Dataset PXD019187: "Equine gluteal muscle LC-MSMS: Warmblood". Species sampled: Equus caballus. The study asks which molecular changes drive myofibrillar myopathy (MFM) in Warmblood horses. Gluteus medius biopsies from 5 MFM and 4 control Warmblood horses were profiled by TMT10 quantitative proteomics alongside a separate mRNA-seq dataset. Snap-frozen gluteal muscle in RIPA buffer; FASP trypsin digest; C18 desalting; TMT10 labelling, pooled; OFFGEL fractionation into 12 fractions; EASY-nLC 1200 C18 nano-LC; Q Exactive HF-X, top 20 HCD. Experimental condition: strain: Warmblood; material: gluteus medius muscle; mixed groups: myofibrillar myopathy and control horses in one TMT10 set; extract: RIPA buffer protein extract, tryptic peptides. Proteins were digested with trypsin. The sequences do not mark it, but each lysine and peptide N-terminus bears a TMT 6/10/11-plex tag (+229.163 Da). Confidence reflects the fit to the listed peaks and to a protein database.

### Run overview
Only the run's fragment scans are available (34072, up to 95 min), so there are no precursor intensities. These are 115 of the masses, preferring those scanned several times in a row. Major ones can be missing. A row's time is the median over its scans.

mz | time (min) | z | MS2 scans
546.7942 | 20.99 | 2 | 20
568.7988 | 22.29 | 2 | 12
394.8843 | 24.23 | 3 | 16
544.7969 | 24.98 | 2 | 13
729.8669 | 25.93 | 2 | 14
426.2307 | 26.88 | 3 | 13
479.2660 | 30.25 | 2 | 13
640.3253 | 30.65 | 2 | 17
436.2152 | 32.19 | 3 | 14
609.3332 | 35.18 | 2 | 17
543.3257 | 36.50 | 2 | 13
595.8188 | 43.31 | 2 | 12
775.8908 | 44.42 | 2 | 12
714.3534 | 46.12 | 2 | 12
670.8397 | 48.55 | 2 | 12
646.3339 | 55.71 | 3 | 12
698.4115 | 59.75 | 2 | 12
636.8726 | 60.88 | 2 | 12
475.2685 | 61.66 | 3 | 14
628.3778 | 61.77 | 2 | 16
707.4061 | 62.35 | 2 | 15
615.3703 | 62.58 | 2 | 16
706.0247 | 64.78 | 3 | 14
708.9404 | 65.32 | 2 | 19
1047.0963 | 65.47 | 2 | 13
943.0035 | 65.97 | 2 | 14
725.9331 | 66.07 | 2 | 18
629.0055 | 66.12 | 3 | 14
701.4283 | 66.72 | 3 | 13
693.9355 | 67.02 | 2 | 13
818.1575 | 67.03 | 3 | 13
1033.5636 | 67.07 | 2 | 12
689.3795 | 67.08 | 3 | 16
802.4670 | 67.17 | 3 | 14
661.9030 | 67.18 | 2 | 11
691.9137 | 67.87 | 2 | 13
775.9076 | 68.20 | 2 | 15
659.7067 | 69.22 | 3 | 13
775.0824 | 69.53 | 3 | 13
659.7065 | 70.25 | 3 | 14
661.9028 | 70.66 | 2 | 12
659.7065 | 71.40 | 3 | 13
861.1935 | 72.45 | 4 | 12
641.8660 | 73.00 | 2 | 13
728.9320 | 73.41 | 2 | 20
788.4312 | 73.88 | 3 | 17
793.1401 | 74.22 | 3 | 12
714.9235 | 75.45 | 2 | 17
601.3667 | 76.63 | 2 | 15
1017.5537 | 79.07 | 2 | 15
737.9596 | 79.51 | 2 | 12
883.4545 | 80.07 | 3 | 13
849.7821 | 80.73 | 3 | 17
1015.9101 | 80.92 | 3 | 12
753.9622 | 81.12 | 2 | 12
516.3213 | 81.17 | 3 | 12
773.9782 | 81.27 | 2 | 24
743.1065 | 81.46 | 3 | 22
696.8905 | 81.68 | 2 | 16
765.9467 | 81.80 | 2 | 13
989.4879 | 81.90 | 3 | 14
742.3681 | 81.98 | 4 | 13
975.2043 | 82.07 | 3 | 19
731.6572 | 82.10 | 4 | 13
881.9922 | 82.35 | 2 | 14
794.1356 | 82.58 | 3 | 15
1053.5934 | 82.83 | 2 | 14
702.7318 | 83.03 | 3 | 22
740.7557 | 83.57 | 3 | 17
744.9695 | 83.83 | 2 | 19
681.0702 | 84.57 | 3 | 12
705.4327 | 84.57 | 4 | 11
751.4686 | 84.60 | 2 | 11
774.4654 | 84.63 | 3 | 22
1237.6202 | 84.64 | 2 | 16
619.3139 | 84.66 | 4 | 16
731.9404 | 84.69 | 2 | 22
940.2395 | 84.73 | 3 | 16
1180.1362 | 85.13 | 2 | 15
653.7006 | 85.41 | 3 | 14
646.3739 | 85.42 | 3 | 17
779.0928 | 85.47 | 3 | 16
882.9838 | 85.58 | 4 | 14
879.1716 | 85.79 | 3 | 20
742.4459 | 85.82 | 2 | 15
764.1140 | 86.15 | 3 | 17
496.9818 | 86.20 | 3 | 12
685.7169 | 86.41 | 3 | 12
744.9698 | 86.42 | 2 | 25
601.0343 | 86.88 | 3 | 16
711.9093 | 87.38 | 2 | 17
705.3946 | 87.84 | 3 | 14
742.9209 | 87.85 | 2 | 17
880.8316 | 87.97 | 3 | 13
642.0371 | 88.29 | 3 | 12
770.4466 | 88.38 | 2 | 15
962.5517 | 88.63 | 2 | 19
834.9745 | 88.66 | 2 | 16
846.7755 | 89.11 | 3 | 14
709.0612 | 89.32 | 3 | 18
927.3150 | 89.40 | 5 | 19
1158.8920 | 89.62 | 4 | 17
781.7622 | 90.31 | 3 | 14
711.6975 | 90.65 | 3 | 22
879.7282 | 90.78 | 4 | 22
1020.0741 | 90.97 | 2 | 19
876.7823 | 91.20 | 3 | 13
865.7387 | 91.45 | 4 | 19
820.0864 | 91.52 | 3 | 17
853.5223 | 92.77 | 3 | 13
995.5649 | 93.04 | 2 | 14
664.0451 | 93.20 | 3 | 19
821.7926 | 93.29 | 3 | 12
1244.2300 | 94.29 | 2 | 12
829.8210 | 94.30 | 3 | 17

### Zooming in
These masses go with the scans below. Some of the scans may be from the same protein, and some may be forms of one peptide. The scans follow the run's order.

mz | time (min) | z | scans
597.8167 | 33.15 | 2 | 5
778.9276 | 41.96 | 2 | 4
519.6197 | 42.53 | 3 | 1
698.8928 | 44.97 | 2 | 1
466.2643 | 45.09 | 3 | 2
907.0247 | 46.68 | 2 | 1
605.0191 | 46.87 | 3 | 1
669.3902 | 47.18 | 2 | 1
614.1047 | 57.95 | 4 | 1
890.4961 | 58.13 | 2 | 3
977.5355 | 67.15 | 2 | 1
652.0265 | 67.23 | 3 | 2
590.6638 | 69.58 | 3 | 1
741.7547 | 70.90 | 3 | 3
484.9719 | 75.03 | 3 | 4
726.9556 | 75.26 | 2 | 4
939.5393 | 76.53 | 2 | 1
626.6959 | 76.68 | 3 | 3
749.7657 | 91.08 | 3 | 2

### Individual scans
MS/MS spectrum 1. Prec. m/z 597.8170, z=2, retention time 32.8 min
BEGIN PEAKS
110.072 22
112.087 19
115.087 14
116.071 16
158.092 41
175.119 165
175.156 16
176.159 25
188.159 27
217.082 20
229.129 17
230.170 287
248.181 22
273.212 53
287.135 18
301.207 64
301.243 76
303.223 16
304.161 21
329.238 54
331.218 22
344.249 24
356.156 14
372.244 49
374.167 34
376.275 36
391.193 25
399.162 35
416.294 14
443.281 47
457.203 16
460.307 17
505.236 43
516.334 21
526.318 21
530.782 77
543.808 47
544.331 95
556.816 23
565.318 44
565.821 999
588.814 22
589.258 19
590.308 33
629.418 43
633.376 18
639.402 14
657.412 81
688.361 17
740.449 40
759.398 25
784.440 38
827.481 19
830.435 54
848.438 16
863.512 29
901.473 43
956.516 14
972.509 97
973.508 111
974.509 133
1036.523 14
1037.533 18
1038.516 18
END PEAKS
Matched peaks: y1 +R (175.119), y2 +E (304.161), y3 +S (391.193), b1 +A (301.207), b2 +A (372.244), b3 +A (443.281), b4 +T (544.331), b5 +L (657.412), y1-NH3 (158.092), y2-NH3 (287.135), y3-NH3 (374.167), y6-CH4SO (688.361), y7-CH4SO (759.398), y8-CH4SO (830.435), b4-H2O (526.318), b5-H2O (639.402), b6-CH4SO (740.449), b7-CH4SO (827.481), a1 (273.212), a2 (344.249), a4 (516.334), a5 (629.418), parent-CH4SO 2+ (565.821), parent-H2O 2+ (588.814), imm(R-NH3) (112.087), intact tag (230.170)
Peptide call: AAATLM[+15.9949]SER
Estimated probability: 0.99

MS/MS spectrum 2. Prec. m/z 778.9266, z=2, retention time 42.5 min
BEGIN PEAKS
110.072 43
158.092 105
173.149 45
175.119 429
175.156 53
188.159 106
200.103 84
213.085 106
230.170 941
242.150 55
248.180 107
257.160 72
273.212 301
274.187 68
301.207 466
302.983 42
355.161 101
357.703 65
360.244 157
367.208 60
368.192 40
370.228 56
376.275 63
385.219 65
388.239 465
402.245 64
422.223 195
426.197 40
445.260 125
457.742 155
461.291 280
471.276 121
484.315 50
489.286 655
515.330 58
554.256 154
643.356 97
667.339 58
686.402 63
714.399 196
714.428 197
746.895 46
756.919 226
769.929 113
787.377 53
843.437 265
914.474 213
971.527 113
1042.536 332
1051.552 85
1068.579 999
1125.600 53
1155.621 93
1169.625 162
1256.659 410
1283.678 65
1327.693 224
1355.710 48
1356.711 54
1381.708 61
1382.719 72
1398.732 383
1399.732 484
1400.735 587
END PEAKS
Matched peaks: y1 +R (175.119), y2 +V (274.187), y3 +Q (402.245), y4 +I (515.330), y6 +AQ (714.428), y9 +GAE (971.527), y10 +P (1068.579), y11 +T (1169.625), y12 +S (1256.659), b1 +A (301.207), b2 +S (388.239), b3 +T (489.286), b5 +PG (643.356), b6 +A (714.399), b7 +E (843.437), b8 +A (914.474), b9 +Q (1042.536), b10 +I (1155.621), b11 +Q (1283.678), y1-NH3 (158.092), y2-NH3 (257.160), y3-NH3 (385.219), y10-NH3 (1051.552), b2-H2O (370.228), b3-H2O (471.276), a1 (273.212), a2 (360.244), a3 (461.291), a6 (686.402), parent-H2O 2+ (769.929), int AQ (200.103), int QI (242.150), int PGAE (355.161), int PGAEA (426.197), int PGAEAQ (554.256), intact tag (230.170)
Peptide call: ASTPGAEAQIQVR
Estimated probability: 0.99

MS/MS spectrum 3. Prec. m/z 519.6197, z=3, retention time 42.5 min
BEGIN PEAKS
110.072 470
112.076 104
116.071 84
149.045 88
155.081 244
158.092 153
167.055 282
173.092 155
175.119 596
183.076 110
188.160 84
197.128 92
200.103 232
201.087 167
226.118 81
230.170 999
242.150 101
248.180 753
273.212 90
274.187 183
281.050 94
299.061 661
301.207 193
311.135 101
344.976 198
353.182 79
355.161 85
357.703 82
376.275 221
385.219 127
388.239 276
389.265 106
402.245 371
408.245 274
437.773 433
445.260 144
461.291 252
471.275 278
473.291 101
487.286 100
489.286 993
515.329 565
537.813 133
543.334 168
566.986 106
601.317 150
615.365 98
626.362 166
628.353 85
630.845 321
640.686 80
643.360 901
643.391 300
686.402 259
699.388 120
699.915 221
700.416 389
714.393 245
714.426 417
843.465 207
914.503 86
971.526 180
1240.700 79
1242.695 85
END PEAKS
Same neutral mass as scan 2, at another charge and at about the same time. Shared peaks include that scan's b5, b6, y1, y2, y3, y4, y6 and y9.
Matched peaks: y1 +R (175.119), y2 +V (274.187), y3 +Q (402.245), y4 +I (515.329), y5 +Q (643.391), y6 +A (714.426), y7 +E (843.465), y8 +A (914.503), y9 +G (971.526), b1 +A (301.207), b2 +S (388.239), b3 +T (489.286), b5 +PG (643.360), b6 +A (714.393), y1-NH3 (158.092), y3-NH3 (385.219), y5-NH3 (626.362), b3-H2O (471.275), a1 (273.212), a3 (461.291), a5 (615.365), a6 (686.402), int PG (155.081), int AE-CO (173.092), int AE-H2O (183.076), int AQ (200.103), int AE (201.087), int PGA (226.118), int QI (242.150), int PGAE (355.161), intact tag (230.170)
Peptide call: ASTPGAEAQIQVR
Estimated probability: 0.99

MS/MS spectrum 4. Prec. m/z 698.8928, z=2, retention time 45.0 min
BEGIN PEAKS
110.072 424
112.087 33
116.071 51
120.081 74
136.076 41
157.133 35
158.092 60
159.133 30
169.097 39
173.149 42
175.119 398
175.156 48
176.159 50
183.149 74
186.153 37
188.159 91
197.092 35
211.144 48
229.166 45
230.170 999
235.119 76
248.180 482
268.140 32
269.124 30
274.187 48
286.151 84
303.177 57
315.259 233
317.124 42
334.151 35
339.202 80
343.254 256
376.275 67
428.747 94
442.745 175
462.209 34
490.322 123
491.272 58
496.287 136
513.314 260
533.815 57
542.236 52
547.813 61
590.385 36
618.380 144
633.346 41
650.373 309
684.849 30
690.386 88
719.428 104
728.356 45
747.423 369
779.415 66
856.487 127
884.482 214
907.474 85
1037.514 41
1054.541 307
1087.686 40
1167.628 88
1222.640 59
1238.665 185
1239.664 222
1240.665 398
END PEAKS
Matched peaks: y1 +R (175.119), y2 +Q (303.177), y4 +PL (513.314), y5 +H (650.373), y6 +E (779.415), y7 +Q (907.474), y8 +F (1054.541), b1 +I (343.254), b2 +F (490.322), b3 +Q (618.380), b4 +E (747.423), b5 +H (884.482), b5 2+ (442.745), b6 2+ +P (491.272), b7 2+ +L (547.813), y1-NH3 (158.092), y2-NH3 (286.151), y4-NH3 (496.287), y5-NH3 (633.346), y8-NH3 (1037.514), a1 (315.259), a3 (590.385), a4 (719.428), a5 (856.487), parent-NH3 2+ (690.386), int PL-CO (183.149), int PL (211.144), int HP (235.119), int PLQ (339.202), int FQEH (542.236), imm(H) (110.072), imm(R-NH3) (112.087), imm(F) (120.081), intact tag (230.170)
Peptide call: IFQEHPLQR
Estimated probability: 0.99

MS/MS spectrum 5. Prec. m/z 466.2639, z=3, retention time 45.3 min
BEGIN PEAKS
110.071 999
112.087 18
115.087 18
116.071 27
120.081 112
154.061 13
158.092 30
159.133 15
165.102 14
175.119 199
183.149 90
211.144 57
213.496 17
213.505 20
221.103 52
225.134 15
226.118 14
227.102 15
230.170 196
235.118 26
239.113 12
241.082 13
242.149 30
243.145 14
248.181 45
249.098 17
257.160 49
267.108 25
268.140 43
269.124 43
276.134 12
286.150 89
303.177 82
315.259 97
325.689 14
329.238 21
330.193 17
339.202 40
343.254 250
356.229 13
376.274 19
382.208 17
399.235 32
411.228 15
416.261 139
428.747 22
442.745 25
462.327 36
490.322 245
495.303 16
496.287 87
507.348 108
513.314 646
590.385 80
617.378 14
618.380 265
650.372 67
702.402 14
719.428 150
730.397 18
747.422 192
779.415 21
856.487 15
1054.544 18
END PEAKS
Same neutral mass as scan 4, in a different charge state and at about the same time. Shared peaks include scan 4's b4, b5 2+, y1, y2, y4, y5, y6 and y8.
Matched peaks: y1 +R (175.119), y2 +Q (303.177), y3 +L (416.261), y4 +P (513.314), y4 2+ (257.160), y5 +H (650.372), y5 2+ (325.689), y6 +E (779.415), y8 +FQ (1054.544), b1 +I (343.254), b2 +F (490.322), b3 +Q (618.380), b4 +E (747.422), b5 2+ +H (442.745), y1-NH3 (158.092), y2-NH3 (286.150), y3-NH3 (399.235), y4-H2O (495.303), y4-NH3 (496.287), b4-NH3 (730.397), a1 (315.259), a2 (462.327), a3 (590.385), a4 (719.428), int PL-CO (183.149), int PL (211.144), int HP (235.118), int EH-CO (239.113), int LQ (242.149), int EH-H2O (249.098), int EH (267.108), int FQ (276.134), int PLQ (339.202), imm(H) (110.071), imm(R-NH3) (112.087), imm(F) (120.081), intact tag (230.170)
Peptide call: IFQEHPLQR
Estimated probability: 0.99

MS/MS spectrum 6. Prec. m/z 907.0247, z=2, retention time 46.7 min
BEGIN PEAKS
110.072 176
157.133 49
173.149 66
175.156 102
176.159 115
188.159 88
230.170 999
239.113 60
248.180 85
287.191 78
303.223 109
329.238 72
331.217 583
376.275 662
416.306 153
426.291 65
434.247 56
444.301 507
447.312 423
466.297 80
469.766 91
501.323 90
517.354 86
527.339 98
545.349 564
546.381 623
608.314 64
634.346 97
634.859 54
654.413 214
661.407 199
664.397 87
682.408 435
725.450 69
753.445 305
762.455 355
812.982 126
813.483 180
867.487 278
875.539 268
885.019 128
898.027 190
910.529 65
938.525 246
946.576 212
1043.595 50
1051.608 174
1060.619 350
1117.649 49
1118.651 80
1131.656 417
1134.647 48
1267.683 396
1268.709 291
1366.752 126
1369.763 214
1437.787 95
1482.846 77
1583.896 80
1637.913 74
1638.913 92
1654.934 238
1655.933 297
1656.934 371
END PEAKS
Matched peaks: y1 +K (376.275), y2 +A (447.312), y3 +V (546.381), y4 +D (661.407), y5 +T (762.455), y6 +L (875.539), y7 +A (946.576), y8 +N (1060.619), y9 +A (1131.656), y10 +H (1268.709), y10 2+ (634.859), y11 +T (1369.763), y12 +I (1482.846), b1 +T (331.217), b2 +I (444.301), b3 +T (545.349), b4 +H (682.408), b5 +A (753.445), b6 +N (867.487), b6 2+ (434.247), b7 +A (938.525), b7 2+ (469.766), b8 +L (1051.608), b10 +TD (1267.683), b10 2+ (634.346), b11 +V (1366.752), b12 +A (1437.787), y8-NH3 (1043.595), b2-H2O (426.291), b3-H2O (527.339), b4-H2O (664.397), b9-H2O (1134.647), a1 (303.223), a2 (416.306), a3 (517.354), a4 (654.413), a5 (725.450), a7 (910.529), parent-H2O 2+ (898.027), int TH (239.113), imm(H) (110.072), intact tag (230.170)
Peptide call: TITHANALTDVAK
Estimated probability: 0.99

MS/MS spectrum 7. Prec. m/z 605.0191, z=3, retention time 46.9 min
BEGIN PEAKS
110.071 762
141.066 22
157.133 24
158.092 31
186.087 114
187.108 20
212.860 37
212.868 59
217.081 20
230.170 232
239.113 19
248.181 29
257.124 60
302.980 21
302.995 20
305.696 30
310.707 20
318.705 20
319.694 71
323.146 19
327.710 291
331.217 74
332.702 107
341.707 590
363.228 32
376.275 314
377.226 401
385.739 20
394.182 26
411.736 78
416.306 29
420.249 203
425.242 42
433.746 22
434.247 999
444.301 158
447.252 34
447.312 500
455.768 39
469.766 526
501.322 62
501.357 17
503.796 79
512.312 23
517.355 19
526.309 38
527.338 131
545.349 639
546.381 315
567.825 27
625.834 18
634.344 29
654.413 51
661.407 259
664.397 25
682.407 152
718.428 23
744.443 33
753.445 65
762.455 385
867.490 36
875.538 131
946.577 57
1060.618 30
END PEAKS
The same neutral mass as scan 6, in a different charge state and at about the same time. Recurring here: that scan's y1, y2, y3, y4, y5, y6, y7 and y8.
Matched peaks: y1 +K (376.275), y2 +A (447.312), y3 +V (546.381), y4 +D (661.407), y5 +T (762.455), y6 +L (875.538), y7 +A (946.577), y8 +N (1060.618), b1 +T (331.217), b2 +I (444.301), b3 +T (545.349), b4 +H (682.407), b4 2+ (341.707), b5 +A (753.445), b5 2+ (377.226), b6 +N (867.490), b6 2+ (434.247), b7 2+ +A (469.766), b8 2+ +L (526.309), b10 2+ +TD (634.344), y5-H2O (744.443), b3-H2O (527.338), b4-H2O (664.397), b4-H2O 2+ (332.702), b6-H2O 2+ (425.242), b9-H2O 2+ (567.825), b10-NH3 2+ (625.834), a2 (416.306), a3 (517.355), a4 (654.413), int AN-CO (158.092), int AN (186.087), int TD (217.081), int TH (239.113), int ANA (257.124), int HAN (323.146), int HANA (394.182), imm(H) (110.071), intact tag (230.170)
Peptide call: TITHANALTDVAK
Estimated probability: 0.99

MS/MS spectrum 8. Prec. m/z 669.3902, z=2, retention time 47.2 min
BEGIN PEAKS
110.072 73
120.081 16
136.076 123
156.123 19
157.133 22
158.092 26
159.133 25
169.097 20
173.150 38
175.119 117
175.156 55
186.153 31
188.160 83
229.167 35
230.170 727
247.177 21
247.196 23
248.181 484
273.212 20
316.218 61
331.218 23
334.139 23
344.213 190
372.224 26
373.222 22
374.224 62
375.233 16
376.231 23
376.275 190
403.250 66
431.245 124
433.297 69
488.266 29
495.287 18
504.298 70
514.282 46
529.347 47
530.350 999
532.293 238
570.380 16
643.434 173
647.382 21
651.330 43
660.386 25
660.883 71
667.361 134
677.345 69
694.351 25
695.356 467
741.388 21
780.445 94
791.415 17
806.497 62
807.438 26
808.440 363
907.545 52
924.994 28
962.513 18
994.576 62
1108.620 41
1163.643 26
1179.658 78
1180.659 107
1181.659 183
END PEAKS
Matched peaks: y1 +K (376.275), y2 +G (433.297), y3 +P (530.350), y4 +L (643.434), y5 +Y (806.497), y6 +T (907.545), y7 +S (994.576), b1 +N (344.213), b2 +S (431.245), b3 +T (532.293), b4 +Y (695.356), b5 +L (808.440), b7 +PG (962.513), b3-H2O (514.282), b4-H2O (677.345), b5-NH3 (791.415), a1 (316.218), a2 (403.250), a3 (504.298), a4 (667.361), a5 (780.445), parent-H2O 2+ (660.386), parent-NH3 2+ (660.883), imm(Y) (136.076), intact tag (230.170)
Peptide call: NSTYLPGK
Estimated probability: 0.99

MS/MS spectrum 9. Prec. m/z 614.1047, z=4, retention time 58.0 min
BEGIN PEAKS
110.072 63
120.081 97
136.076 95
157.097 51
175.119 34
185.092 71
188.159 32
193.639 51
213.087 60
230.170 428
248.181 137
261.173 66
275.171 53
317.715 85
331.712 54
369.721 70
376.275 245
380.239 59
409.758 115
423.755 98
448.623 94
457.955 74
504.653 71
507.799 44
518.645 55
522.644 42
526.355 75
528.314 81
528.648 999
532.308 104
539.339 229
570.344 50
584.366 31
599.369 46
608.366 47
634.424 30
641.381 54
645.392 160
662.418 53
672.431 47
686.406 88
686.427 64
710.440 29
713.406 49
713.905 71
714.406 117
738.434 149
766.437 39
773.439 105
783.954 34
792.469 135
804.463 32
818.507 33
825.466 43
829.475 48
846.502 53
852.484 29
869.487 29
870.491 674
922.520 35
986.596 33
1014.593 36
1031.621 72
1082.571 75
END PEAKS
Matched peaks: y1 +K (376.275), y2 +Y (539.339), y3 +F (686.406), y4 +S (773.439), y5 +P (870.491), y7 +PD (1082.571), y10 2+ +PAK (804.463), b1 2+ +R (193.639), b2 2+ +Y (275.171), b3 +L (662.418), b3 2+ (331.712), b4 2+ +P (380.239), b5 +S (846.502), b5 2+ (423.755), b7 +PA (1014.593), b7 2+ (507.799), b8 2+ +K (686.427), b8 3+ (457.955), b10 2+ +PD (792.469), b10 3+ (528.648), y5-H2O (852.484), b2-NH3 (532.308), b3-NH3 (645.392), b5-NH3 (829.475), b10-NH3 2+ (783.954), a3 (634.424), a5 (818.507), a7 (986.596), int PS-CO (157.097), int PS (185.092), int PD (213.087), int PAK (526.355), int KPD (570.344), int AKPD (641.381), int PSPAK (710.440), int PAKPD (738.434), imm(F) (120.081), imm(Y) (136.076), intact tag (230.170)
Peptide call: RYLPSPAKPDPSFYK
Estimated probability: 0.99

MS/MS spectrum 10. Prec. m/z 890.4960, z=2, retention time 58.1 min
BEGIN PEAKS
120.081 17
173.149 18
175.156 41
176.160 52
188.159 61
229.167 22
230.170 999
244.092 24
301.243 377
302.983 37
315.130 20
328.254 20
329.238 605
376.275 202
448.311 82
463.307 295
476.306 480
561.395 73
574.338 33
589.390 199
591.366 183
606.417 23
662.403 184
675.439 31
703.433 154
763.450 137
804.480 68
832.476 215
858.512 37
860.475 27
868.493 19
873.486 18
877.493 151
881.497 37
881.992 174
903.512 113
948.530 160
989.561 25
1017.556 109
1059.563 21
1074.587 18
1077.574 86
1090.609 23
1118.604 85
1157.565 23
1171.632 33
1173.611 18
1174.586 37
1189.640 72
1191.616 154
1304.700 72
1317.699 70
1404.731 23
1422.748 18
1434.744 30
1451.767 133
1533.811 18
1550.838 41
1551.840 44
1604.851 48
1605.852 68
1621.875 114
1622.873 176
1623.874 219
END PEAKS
Matched peaks: y1 +K (376.275), y2 +S (463.307), y3 +Q (591.366), y4 +A (662.403), y5 +T (763.450), y6 +N (877.493), y7 +A (948.530), y8 +E (1077.574), y9 +N (1191.616), y10 +L (1304.700), y11 +F (1451.767), b1 +V (329.238), b2 +F (476.306), b3 +L (589.390), b4 +N (703.433), b5 +E (832.476), b6 +A (903.512), b7 +N (1017.556), b8 +T (1118.604), b9 +A (1189.640), b10 +Q (1317.699), b11 +S (1404.731), y3-NH3 (574.338), y8-H2O (1059.563), y9-H2O (1173.611), y9-NH3 (1174.586), y11-NH3 (1434.744), b9-H2O (1171.632), a1 (301.243), a2 (448.311), a3 (561.395), a4 (675.439), a5 (804.480), a7 (989.561), a8 (1090.609), parent-H2O 2+ (881.497), parent-NH3 2+ (881.992), int NE (244.092), int NEA (315.130), imm(F) (120.081), intact tag (230.170)
Peptide call: VFLNEANTAQSK
Estimated probability: 0.99

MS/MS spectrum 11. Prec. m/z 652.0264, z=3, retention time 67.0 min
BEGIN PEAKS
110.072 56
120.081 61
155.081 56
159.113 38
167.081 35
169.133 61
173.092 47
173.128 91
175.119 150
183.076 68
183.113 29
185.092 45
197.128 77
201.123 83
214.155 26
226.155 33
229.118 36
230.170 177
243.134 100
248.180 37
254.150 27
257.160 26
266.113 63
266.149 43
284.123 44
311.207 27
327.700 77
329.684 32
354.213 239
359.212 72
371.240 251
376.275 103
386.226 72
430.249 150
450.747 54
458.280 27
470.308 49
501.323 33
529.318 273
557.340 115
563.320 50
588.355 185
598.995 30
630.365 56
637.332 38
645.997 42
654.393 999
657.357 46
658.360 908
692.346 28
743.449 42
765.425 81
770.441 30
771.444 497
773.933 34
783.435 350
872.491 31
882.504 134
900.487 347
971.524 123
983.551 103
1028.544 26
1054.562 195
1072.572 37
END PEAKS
Matched peaks: y1 +R (175.119), y3 +PV (371.240), y4 +V (470.308), y5 +S (557.340), y6 +P (654.393), y6 2+ (327.700), y7 +E (783.435), y8 +V (882.504), y9 +T (983.551), b1 +E (359.212), b2 +A (430.249), b3 +V (529.318), b4 +E (658.360), b5 +L (771.444), b6 +E (900.487), b7 +A (971.524), b8 +T (1072.572), y2-NH3 (257.160), y3-NH3 (354.213), y7-H2O (765.425), b8-H2O (1054.562), a3 (501.323), a4 (630.365), a5 (743.449), a6 (872.491), int AT-H2O (155.081), int PS-H2O (167.081), int VP-CO (169.133), int AT (173.092), int TV-CO (173.128), int TV-H2O (183.113), int PS (185.092), int VP (197.128), int TV (201.123), int VE (229.118), int EL (243.134), intact tag (230.170)
Peptide call: EAVELEATVEPSVPVR
Estimated probability: 0.99

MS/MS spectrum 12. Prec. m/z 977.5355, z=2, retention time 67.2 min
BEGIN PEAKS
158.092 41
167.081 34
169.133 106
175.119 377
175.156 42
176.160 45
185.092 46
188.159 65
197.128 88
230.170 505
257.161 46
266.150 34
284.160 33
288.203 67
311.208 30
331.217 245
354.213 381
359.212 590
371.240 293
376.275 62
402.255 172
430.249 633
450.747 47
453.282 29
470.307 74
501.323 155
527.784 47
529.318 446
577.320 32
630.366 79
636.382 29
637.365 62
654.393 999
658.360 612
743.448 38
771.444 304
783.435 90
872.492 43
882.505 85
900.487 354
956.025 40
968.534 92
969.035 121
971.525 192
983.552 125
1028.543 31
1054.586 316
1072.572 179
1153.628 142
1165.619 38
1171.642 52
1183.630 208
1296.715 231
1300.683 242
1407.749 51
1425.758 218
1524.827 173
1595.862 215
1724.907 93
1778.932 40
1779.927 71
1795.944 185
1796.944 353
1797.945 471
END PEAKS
The same neutral mass as scan 11, in a different charge state and at about the same time. The peaks in common include scan 11's b8, y1, y3, y4, y6, y7, y8 and y9.
Matched peaks: y1 +R (175.119), y3 +PV (371.240), y4 +V (470.307), y6 +PS (654.393), y7 +E (783.435), y8 +V (882.505), y9 +T (983.552), y10 +A (1054.586), y11 +E (1183.630), y12 +L (1296.715), y13 +E (1425.758), y14 +V (1524.827), y15 +A (1595.862), b1 +E (359.212), b2 +A (430.249), b3 +V (529.318), b4 +E (658.360), b5 +L (771.444), b6 +E (900.487), b7 +A (971.525), b8 +T (1072.572), b9 +V (1171.642), b10 +E (1300.683), y1-NH3 (158.092), y2-NH3 (257.161), y3-NH3 (354.213), y4-NH3 (453.282), y6-H2O (636.382), y6-NH3 (637.365), y11-H2O (1165.619), y13-H2O (1407.749), b9-H2O (1153.628), a1 (331.217), a2 (402.255), a3 (501.323), a4 (630.366), a5 (743.448), a6 (872.492), parent-H2O 2+ (968.534), int PS-H2O (167.081), int VP-CO (169.133), int PS (185.092), int VP (197.128), int PSV-H2O (266.150), int PSV (284.160), intact tag (230.170), parent-H2O 2+ iso1 (969.035)
Peptide call: EAVELEATVEPSVPVR
Estimated probability: 0.99

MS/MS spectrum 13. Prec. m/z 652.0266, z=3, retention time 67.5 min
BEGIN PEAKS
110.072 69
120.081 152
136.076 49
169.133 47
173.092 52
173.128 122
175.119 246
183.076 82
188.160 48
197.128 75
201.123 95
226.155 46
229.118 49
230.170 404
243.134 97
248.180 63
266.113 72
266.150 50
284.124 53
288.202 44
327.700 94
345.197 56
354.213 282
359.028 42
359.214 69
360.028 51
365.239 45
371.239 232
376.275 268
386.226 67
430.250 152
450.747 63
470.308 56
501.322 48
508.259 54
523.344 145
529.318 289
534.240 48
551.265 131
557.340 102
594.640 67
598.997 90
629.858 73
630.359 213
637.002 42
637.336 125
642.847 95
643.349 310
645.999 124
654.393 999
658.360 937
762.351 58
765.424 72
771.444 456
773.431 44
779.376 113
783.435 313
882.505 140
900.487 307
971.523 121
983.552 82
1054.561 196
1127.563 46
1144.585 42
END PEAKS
Same precursor as scan 11 and at about the same time. Recurring here: that scan's y3, y4, y5, y6, y6 2+, y7, y8 and y9.
Matched peaks: y1 +R (175.119), y3 +PV (371.239), y4 +V (470.308), y5 +S (557.340), y6 +P (654.393), y6 2+ (327.700), y7 +E (783.435), y8 +V (882.505), y9 +T (983.552), b1 +E (359.214), b2 +A (430.250), b3 +V (529.318), b4 +E (658.360), b5 +L (771.444), b6 +E (900.487), b7 +A (971.523), y3-NH3 (354.213), y7-H2O (765.424), b8-H2O (1054.561), a3 (501.322), int VP-CO (169.133), int AT (173.092), int TV-CO (173.128), int VP (197.128), int TV (201.123), int VE (229.118), int EL (243.134), intact tag (230.170)
Peptide call: EAVELEATVEPSVPVR
Estimated probability: 0.99

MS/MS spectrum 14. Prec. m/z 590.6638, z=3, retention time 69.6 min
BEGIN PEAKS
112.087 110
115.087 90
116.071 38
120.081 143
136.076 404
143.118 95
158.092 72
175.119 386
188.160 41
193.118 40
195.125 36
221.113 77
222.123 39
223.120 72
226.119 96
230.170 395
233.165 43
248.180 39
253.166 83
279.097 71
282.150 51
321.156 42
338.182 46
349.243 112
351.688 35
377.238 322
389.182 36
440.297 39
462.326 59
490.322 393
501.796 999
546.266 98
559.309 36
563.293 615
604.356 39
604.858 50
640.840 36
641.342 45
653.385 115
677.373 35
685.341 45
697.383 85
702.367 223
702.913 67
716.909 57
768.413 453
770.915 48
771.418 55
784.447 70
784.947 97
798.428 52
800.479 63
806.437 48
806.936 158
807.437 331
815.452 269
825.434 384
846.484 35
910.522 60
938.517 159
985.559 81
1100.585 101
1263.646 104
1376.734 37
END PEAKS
Matched peaks: y1 +R (175.119), y2 +Y (338.182), y4 +PQ (563.293), y4 2+ (282.150), y8 2+ (501.796), y9 2+ +D (559.309), y10 2+ +Y (640.840), y11 2+ +I (697.383), b1 +F (377.238), b2 +I (490.322), b3 +Y (653.385), b4 +D (768.413), b5 +G (825.434), b6 +L (938.517), b8 2+ +IR (604.356), b10 2+ +PQ (716.909), y1-NH3 (158.092), y2-NH3 (321.156), y4-NH3 (546.266), y5-NH3 (702.367), y5-NH3 2+ (351.688), y6-NH3 (815.452), y8-NH3 (985.559), y9-NH3 (1100.585), y10-NH3 (1263.646), y11-NH3 (1376.734), a1 (349.243), a2 (462.326), a6 (910.522), int PQ (226.119), int YD (279.097), int PQY (389.182), int GLIR (440.297), imm(R-NH3) (112.087), imm(F) (120.081), imm(Y) (136.076), intact tag (230.170), b8 2+ iso1 (604.858), y10 2+ iso1 (641.342)
Peptide call: FIYDGLIRPQYR
Estimated probability: 0.99

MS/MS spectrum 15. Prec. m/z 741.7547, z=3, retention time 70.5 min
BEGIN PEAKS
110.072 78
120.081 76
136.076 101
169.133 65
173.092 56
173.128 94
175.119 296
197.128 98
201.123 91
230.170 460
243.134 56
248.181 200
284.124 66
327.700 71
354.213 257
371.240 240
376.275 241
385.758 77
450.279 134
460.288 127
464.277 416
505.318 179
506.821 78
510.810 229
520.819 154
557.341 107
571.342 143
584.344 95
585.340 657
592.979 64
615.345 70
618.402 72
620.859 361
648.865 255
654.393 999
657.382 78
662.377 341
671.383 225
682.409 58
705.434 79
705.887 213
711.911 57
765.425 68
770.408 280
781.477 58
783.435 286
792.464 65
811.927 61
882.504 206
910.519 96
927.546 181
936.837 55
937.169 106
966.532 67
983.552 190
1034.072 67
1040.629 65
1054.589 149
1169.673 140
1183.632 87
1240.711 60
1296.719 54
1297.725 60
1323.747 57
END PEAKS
Relative to scan 13, this peptide measures about 269.18 Da heavier. Shared peaks include scan 13's y1, y3, y5, y6, y6 2+, y7, y8 and y9. Moved by the same mass: scan 13's b4 to 927.546 (b6 here), b5 to 1040.629 (b7 here), b6 to 1169.673 (b8 here), b7 to 1240.711 (b9 here).
Matched peaks: y1 +R (175.119), y3 +PV (371.240), y5 +SV (557.341), y6 +P (654.393), y6 2+ (327.700), y7 +E (783.435), y8 +V (882.504), y9 +T (983.552), y10 +A (1054.589), y11 +E (1183.632), y12 +L (1296.719), y12 2+ (648.865), b6 (927.546), b6 2+ (464.277), b7 +L (1040.629), b7 2+ (520.819), b8 +E (1169.673), b8 2+ (585.340), b9 +A (1240.711), b9 2+ (620.859), b10 2+ +T (671.383), y3-NH3 (354.213), y7-H2O (765.425), y9-NH3 (966.532), b4-NH3 (682.409), b5-NH3 (781.477), b6-NH3 (910.519), b10-H2O (1323.747), b10-H2O 2+ (662.377), b11-H2O 2+ (711.911), int VP-CO (169.133), int AT (173.092), int TV-CO (173.128), int VP (197.128), int TV (201.123), int EL (243.134), intact tag (230.170), y12 iso1 (1297.725)
Peptide call: LREAVELEATVEPSVPVR
Estimated probability: 0.99

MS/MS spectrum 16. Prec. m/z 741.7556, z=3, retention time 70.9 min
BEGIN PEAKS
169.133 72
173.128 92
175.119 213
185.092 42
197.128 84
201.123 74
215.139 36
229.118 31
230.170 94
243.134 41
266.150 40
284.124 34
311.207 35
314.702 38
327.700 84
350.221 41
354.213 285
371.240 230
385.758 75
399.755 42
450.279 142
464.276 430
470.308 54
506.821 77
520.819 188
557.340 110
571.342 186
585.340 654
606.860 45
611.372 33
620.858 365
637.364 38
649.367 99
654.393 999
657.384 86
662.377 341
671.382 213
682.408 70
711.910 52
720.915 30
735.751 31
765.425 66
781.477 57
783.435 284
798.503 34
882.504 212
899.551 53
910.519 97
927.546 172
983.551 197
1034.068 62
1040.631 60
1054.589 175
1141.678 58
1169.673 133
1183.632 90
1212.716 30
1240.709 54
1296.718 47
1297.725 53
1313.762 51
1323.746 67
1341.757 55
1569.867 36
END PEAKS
Same precursor as scan 15 and at about the same time. Recurring here: that scan's y6, y6 2+, y7, y8, y9, y10, y11 and y12.
Matched peaks: y1 +R (175.119), y3 +PV (371.240), y4 +V (470.308), y5 +S (557.340), y6 +P (654.393), y6 2+ (327.700), y7 +E (783.435), y8 +V (882.504), y9 +T (983.551), y10 +A (1054.589), y11 +E (1183.632), y12 +L (1296.718), b3 2+ +LRE (314.702), b4 2+ +A (350.221), b5 +V (798.503), b5 2+ (399.755), b6 +E (927.546), b6 2+ (464.276), b7 +L (1040.631), b7 2+ (520.819), b8 +E (1169.673), b8 2+ (585.340), b9 +A (1240.709), b9 2+ (620.858), b10 +T (1341.757), b10 2+ (671.382), b11 2+ +V (720.915), b12 +E (1569.867), y3-NH3 (354.213), y6-NH3 (637.364), y7-H2O (765.425), b3-NH3 (611.372), b4-NH3 (682.408), b5-NH3 (781.477), b6-NH3 (910.519), b10-H2O (1323.746), b10-H2O 2+ (662.377), b11-H2O 2+ (711.910), a6 (899.551), a8 (1141.678), a9 (1212.716), a10 (1313.762), parent-H2O 3+ (735.751), int VP-CO (169.133), int TV-CO (173.128), int PS (185.092), int VP (197.128), int TV (201.123), int EL-CO (215.139), int VE (229.118), int EL (243.134), intact tag (230.170), y12 iso1 (1297.725)
Peptide call: LREAVELEATVEPSVPVR
Estimated probability: 0.99

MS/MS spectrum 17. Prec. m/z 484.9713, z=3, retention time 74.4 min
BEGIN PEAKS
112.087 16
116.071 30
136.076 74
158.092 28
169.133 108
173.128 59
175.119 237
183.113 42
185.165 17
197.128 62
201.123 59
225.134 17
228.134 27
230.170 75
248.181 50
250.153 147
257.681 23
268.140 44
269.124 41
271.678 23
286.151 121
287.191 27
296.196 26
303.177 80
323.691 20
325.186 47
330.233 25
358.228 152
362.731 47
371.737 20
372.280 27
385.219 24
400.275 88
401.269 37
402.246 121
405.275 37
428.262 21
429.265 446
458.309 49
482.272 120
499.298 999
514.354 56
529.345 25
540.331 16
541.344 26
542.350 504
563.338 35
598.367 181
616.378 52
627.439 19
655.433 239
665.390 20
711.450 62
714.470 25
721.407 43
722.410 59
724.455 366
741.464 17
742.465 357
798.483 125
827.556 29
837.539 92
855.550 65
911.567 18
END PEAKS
Matched peaks: y1 +R (175.119), y2 +Q (303.177), y3 +V (402.246), y4 +P (499.298), y4 2+ (250.153), y5 +V (598.367), y6 +L (711.450), y7 +S (798.483), y8 +L (911.567), b1 +Q (358.228), b2 +A (429.265), b3 +L (542.350), b4 +L (655.433), b5 +S (742.465), b6 +L (855.550), y1-NH3 (158.092), y2-NH3 (286.151), y3-NH3 (385.219), y4-NH3 (482.272), b5-H2O (724.455), b6-H2O (837.539), a1 (330.233), a2 (401.269), a3 (514.354), a4 (627.439), a5 (714.470), a6 (827.556), int VP-CO (169.133), int LS-CO (173.128), int LS-H2O (183.113), int VP (197.128), int LS (201.123), int VQ (228.134), int VPV (296.196), int PVQ (325.186), imm(R-NH3) (112.087), intact tag (230.170)
Peptide call: QALLSLVPVQR
Estimated probability: 0.99
Likely co-fragmented peptide: GIYTGLSAGLLR (3+), giving b2 (400.275), y4 (458.309), y5 (529.345), b3 (563.338), y6 (616.378), b5 (721.407)

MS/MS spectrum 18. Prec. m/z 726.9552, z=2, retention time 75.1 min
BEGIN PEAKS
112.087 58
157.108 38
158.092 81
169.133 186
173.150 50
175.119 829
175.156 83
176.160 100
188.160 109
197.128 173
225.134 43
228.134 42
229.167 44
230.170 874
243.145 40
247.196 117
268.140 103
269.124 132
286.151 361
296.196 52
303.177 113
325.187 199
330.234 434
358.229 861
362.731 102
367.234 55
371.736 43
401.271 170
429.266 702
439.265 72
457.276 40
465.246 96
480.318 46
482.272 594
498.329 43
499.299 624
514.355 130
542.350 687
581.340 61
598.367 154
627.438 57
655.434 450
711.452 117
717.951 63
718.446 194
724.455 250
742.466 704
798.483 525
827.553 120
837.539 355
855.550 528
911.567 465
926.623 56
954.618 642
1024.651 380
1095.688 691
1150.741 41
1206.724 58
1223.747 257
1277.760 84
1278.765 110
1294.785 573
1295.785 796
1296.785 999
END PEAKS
Same neutral mass as scan 17, at another charge. Recurring here: that scan's b6, y1, y2, y4, y5, y6, y7 and y8.
Matched peaks: y1 +R (175.119), y2 +Q (303.177), y4 +PV (499.299), y5 +V (598.367), y6 +L (711.452), y7 +S (798.483), y8 +L (911.567), y9 +L (1024.651), y10 +A (1095.688), b1 +Q (358.229), b2 +A (429.266), b3 +L (542.350), b4 +L (655.434), b5 +S (742.466), b6 +L (855.550), b7 +V (954.618), b9 +PV (1150.741), y1-H2O (157.108), y1-NH3 (158.092), y2-NH3 (286.151), y4-NH3 (482.272), y5-NH3 (581.340), b5-H2O (724.455), b6-H2O (837.539), a1 (330.234), a2 (401.271), a3 (514.355), a4 (627.438), a6 (827.553), a7 (926.623), parent-H2O 2+ (717.951), parent-NH3 2+ (718.446), int VP-CO (169.133), int VP (197.128), int VQ (228.134), int VPV (296.196), int PVQ (325.187), imm(R-NH3) (112.087), intact tag (230.170)
Peptide call: QALLSLVPVQR
Estimated probability: 0.99

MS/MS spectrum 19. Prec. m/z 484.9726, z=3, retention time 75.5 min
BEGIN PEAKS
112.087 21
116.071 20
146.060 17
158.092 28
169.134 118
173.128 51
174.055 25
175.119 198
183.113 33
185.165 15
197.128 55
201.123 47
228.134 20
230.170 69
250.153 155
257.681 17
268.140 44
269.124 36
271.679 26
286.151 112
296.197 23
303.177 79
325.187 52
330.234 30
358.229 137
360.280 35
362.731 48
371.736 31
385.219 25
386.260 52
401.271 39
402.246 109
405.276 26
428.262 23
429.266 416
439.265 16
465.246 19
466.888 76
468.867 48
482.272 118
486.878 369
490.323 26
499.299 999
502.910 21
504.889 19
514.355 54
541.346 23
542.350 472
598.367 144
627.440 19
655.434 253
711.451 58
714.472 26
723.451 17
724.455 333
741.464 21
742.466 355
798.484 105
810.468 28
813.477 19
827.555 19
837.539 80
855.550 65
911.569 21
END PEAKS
The same neutral mass as scan 18, at another charge and at about the same time. Shared peaks include scan 18's b6, y1, y2, y4, y5, y6, y7 and y8.
Matched peaks: y1 +R (175.119), y2 +Q (303.177), y3 +V (402.246), y4 +P (499.299), y4 2+ (250.153), y5 +V (598.367), y6 +L (711.451), y7 +S (798.484), y8 +L (911.569), b1 +Q (358.229), b2 +A (429.266), b3 +L (542.350), b4 +L (655.434), b5 +S (742.466), b6 +L (855.550), y1-NH3 (158.092), y2-NH3 (286.151), y3-NH3 (385.219), y4-NH3 (482.272), b5-H2O (724.455), b6-H2O (837.539), a1 (330.234), a2 (401.271), a3 (514.355), a4 (627.440), a5 (714.472), a6 (827.555), int VP-CO (169.134), int LS-CO (173.128), int LS-H2O (183.113), int VP (197.128), int LS (201.123), int VQ (228.134), int VPV (296.197), int PVQ (325.187), imm(R-NH3) (112.087), intact tag (230.170)
Peptide call: QALLSLVPVQR
Estimated probability: 0.99

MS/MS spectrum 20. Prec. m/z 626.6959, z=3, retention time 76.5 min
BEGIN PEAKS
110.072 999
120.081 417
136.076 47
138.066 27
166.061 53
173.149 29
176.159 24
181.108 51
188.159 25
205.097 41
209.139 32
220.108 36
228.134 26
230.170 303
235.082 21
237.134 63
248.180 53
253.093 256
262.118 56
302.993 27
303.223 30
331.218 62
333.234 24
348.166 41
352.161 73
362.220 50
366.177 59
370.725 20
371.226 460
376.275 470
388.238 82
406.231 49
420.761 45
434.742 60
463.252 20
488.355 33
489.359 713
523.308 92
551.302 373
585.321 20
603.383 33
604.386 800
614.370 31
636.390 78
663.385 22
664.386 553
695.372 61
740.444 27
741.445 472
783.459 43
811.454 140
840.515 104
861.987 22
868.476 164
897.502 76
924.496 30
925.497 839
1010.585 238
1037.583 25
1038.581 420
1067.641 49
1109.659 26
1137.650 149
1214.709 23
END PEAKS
Matched peaks: y1 +K (376.275), y2 +I (489.359), y3 +D (604.386), y4 +H (741.445), y4 2+ (371.226), y5 +V (840.515), y5 2+ (420.761), y8 +GGL (1067.641), y9 +F (1214.709), b1 +T (331.218), b2 +G (388.238), b3 +Y (551.302), b4 +L (664.386), b5 +F (811.454), b6 +G (868.476), b7 +G (925.497), b8 +L (1038.581), b9 +V (1137.650), b11 2+ +HD (695.372), y4-H2O 2+ (362.220), a1 (303.223), a3 (523.308), a4 (636.390), a5 (783.459), a7 (897.502), a8 (1010.585), a9 (1109.659), int FG (205.097), int VH-CO (209.139), int GGL (228.134), int VH (237.134), int HD (253.093), int FGG (262.118), int VHD (352.161), int HDI (366.177), imm(H) (110.072), imm(F) (120.081), imm(Y) (136.076), intact tag (230.170)
Peptide call: TGYLFGGLVHDIK
Estimated probability: 0.99

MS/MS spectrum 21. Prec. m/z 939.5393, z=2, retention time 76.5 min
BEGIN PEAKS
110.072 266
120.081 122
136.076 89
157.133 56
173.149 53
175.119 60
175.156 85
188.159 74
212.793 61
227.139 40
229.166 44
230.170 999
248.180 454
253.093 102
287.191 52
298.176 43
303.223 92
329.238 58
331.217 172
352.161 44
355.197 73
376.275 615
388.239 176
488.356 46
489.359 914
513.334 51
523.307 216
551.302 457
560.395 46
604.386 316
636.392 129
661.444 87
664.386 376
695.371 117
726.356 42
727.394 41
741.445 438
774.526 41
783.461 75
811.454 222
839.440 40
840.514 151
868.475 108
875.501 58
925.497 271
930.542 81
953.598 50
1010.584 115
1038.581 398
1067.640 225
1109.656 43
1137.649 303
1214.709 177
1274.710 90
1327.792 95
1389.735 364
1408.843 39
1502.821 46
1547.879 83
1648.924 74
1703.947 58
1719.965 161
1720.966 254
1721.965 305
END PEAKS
Same neutral mass as scan 20, in a different charge state and at about the same time. The peaks in common include scan 20's b11 2+, y1, y2, y3, y4, y5, y8 and y9.
Matched peaks: y1 +K (376.275), y2 +I (489.359), y3 +D (604.386), y4 +H (741.445), y5 +V (840.514), y6 +L (953.598), y8 +GG (1067.640), y9 +F (1214.709), y10 +L (1327.792), y12 +GY (1547.879), b1 +T (331.217), b2 +G (388.239), b3 +Y (551.302), b4 +L (664.386), b5 +F (811.454), b6 +G (868.475), b7 +G (925.497), b8 +L (1038.581), b9 +V (1137.649), b10 +H (1274.710), b11 +D (1389.735), b11 2+ (695.371), b12 +I (1502.821), a1 (303.223), a3 (523.307), a4 (636.392), a5 (783.461), a8 (1010.584), a9 (1109.656), parent-H2O 2+ (930.542), int HD (253.093), int VHD (352.161), imm(H) (110.072), imm(F) (120.081), imm(Y) (136.076), intact tag (230.170)
Peptide call: TGYLFGGLVHDIK
Estimated probability: 0.99

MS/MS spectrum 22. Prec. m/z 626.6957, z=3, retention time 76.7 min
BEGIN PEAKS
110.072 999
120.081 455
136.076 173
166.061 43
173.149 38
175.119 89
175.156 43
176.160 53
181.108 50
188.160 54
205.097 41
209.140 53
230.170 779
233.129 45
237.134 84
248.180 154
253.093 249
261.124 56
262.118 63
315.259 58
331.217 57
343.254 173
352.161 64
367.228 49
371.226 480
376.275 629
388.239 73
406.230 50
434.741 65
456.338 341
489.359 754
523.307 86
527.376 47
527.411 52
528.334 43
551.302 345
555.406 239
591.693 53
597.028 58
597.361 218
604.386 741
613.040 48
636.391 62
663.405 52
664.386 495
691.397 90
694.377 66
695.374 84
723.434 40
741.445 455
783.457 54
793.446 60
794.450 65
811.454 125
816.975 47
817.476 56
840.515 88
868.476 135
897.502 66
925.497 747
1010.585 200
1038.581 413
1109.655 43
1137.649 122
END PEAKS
Same precursor as scan 20 and at about the same time. Recurring here: that scan's b9, b11 2+, y1, y2, y3, y4, y4 2+ and y5.
Matched peaks: y1 +K (376.275), y2 +I (489.359), y3 +D (604.386), y4 +H (741.445), y4 2+ (371.226), y5 +V (840.515), b1 +T (331.217), b2 +G (388.239), b3 +Y (551.302), b4 +L (664.386), b5 +F (811.454), b6 +G (868.476), b7 +G (925.497), b8 +L (1038.581), b9 +V (1137.649), b11 2+ +HD (695.374), y4-H2O (723.434), b5-H2O (793.446), a3 (523.307), a4 (636.391), a5 (783.457), a7 (897.502), a8 (1010.585), a9 (1109.655), int FG (205.097), int VH-CO (209.140), int VH (237.134), int HD (253.093), int FGG (262.118), int VHD (352.161), imm(H) (110.072), imm(F) (120.081), imm(Y) (136.076), intact tag (230.170)
Peptide call: TGYLFGGLVHDIK
Estimated probability: 0.99

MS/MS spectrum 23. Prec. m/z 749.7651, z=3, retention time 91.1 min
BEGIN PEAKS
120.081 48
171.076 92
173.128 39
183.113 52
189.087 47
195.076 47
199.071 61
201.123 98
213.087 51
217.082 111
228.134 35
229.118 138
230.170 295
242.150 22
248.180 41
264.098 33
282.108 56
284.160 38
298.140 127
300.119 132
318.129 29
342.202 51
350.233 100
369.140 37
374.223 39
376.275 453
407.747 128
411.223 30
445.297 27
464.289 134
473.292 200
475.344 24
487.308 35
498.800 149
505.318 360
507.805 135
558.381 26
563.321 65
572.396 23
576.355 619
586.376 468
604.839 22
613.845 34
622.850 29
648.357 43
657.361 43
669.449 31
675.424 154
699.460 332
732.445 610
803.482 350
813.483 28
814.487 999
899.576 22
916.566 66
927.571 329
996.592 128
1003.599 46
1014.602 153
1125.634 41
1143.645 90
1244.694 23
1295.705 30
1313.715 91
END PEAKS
Matched peaks: y1 +K (376.275), y2 +E (505.318), y3 +A (576.355), y4 +V (675.424), y5 +G (732.445), y6 +A (803.482), y7 +L (916.566), y8 +S (1003.599), b2 +GS (374.223), b3 +V (473.292), b4 +L (586.376), b5 +L (699.460), b6 +D (814.487), b7 +L (927.571), b8 +S (1014.602), b9 +E (1143.645), b10 +T (1244.694), y2-H2O (487.308), b8-H2O (996.592), b9-H2O (1125.634), b11-H2O (1313.715), a3 (445.297), a4 (558.381), a7 (899.576), int TS-H2O (171.076), int LS-CO (173.128), int LS-H2O (183.113), int TS (189.087), int SE-H2O (199.071), int LS (201.123), int SE (217.082), int AGV (228.134), int LD (229.118), int LAG (242.150), int SET-H2O (300.119), int SET (318.129), int LLD (342.202), intact tag (230.170)
Peptide call: GSVLLDLSETSLAGVAEK
Estimated probability: 0.99

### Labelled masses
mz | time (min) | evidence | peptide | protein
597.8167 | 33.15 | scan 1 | AAATLM[+15.9949]SER | SLC4A1
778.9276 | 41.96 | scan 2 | ASTPGAEAQIQVR | SLC4A1
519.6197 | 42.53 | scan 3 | ASTPGAEAQIQVR | SLC4A1
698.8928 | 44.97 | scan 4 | IFQEHPLQR | SLC4A1
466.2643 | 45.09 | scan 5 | IFQEHPLQR | SLC4A1
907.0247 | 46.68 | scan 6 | TITHANALTDVAK | SLC4A1
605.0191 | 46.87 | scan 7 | TITHANALTDVAK | SLC4A1
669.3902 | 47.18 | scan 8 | NSTYLPGK | SLC4A1
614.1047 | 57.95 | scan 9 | RYLPSPAKPDPSFYK | SLC4A1
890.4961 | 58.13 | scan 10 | VFLNEANTAQSK | SLC4A1
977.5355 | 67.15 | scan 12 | EAVELEATVEPSVPVR | SLC4A1
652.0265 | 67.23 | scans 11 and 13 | EAVELEATVEPSVPVR | SLC4A1
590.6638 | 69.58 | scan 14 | FIYDGLIRPQYR | SLC4A1
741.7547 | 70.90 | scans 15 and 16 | LREAVELEATVEPSVPVR | SLC4A1
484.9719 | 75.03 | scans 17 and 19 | QALLSLVPVQR | SLC4A1
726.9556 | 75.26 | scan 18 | QALLSLVPVQR | SLC4A1
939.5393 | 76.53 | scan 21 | TGYLFGGLVHDIK | SLC4A1
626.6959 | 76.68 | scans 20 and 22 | TGYLFGGLVHDIK | SLC4A1
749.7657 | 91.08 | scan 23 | GSVLLDLSETSLAGVAEK | SLC4A1

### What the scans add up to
- Scans 1, 2, 3, 4, 5, 6, 7, 8, 9, 10, 11, 12, 13, 14, 15, 16, 17, 18, 19, 20, 21, 22 and 23: 13 peptides of Anion exchange protein (SLC4A1, Q2Z1P9). These scans cover residues 133-150, 155-166, 263-280, 301-321, 347-357, 363-377, 398-410, 566-574, 616-623 and 754-779 of its 934 residues.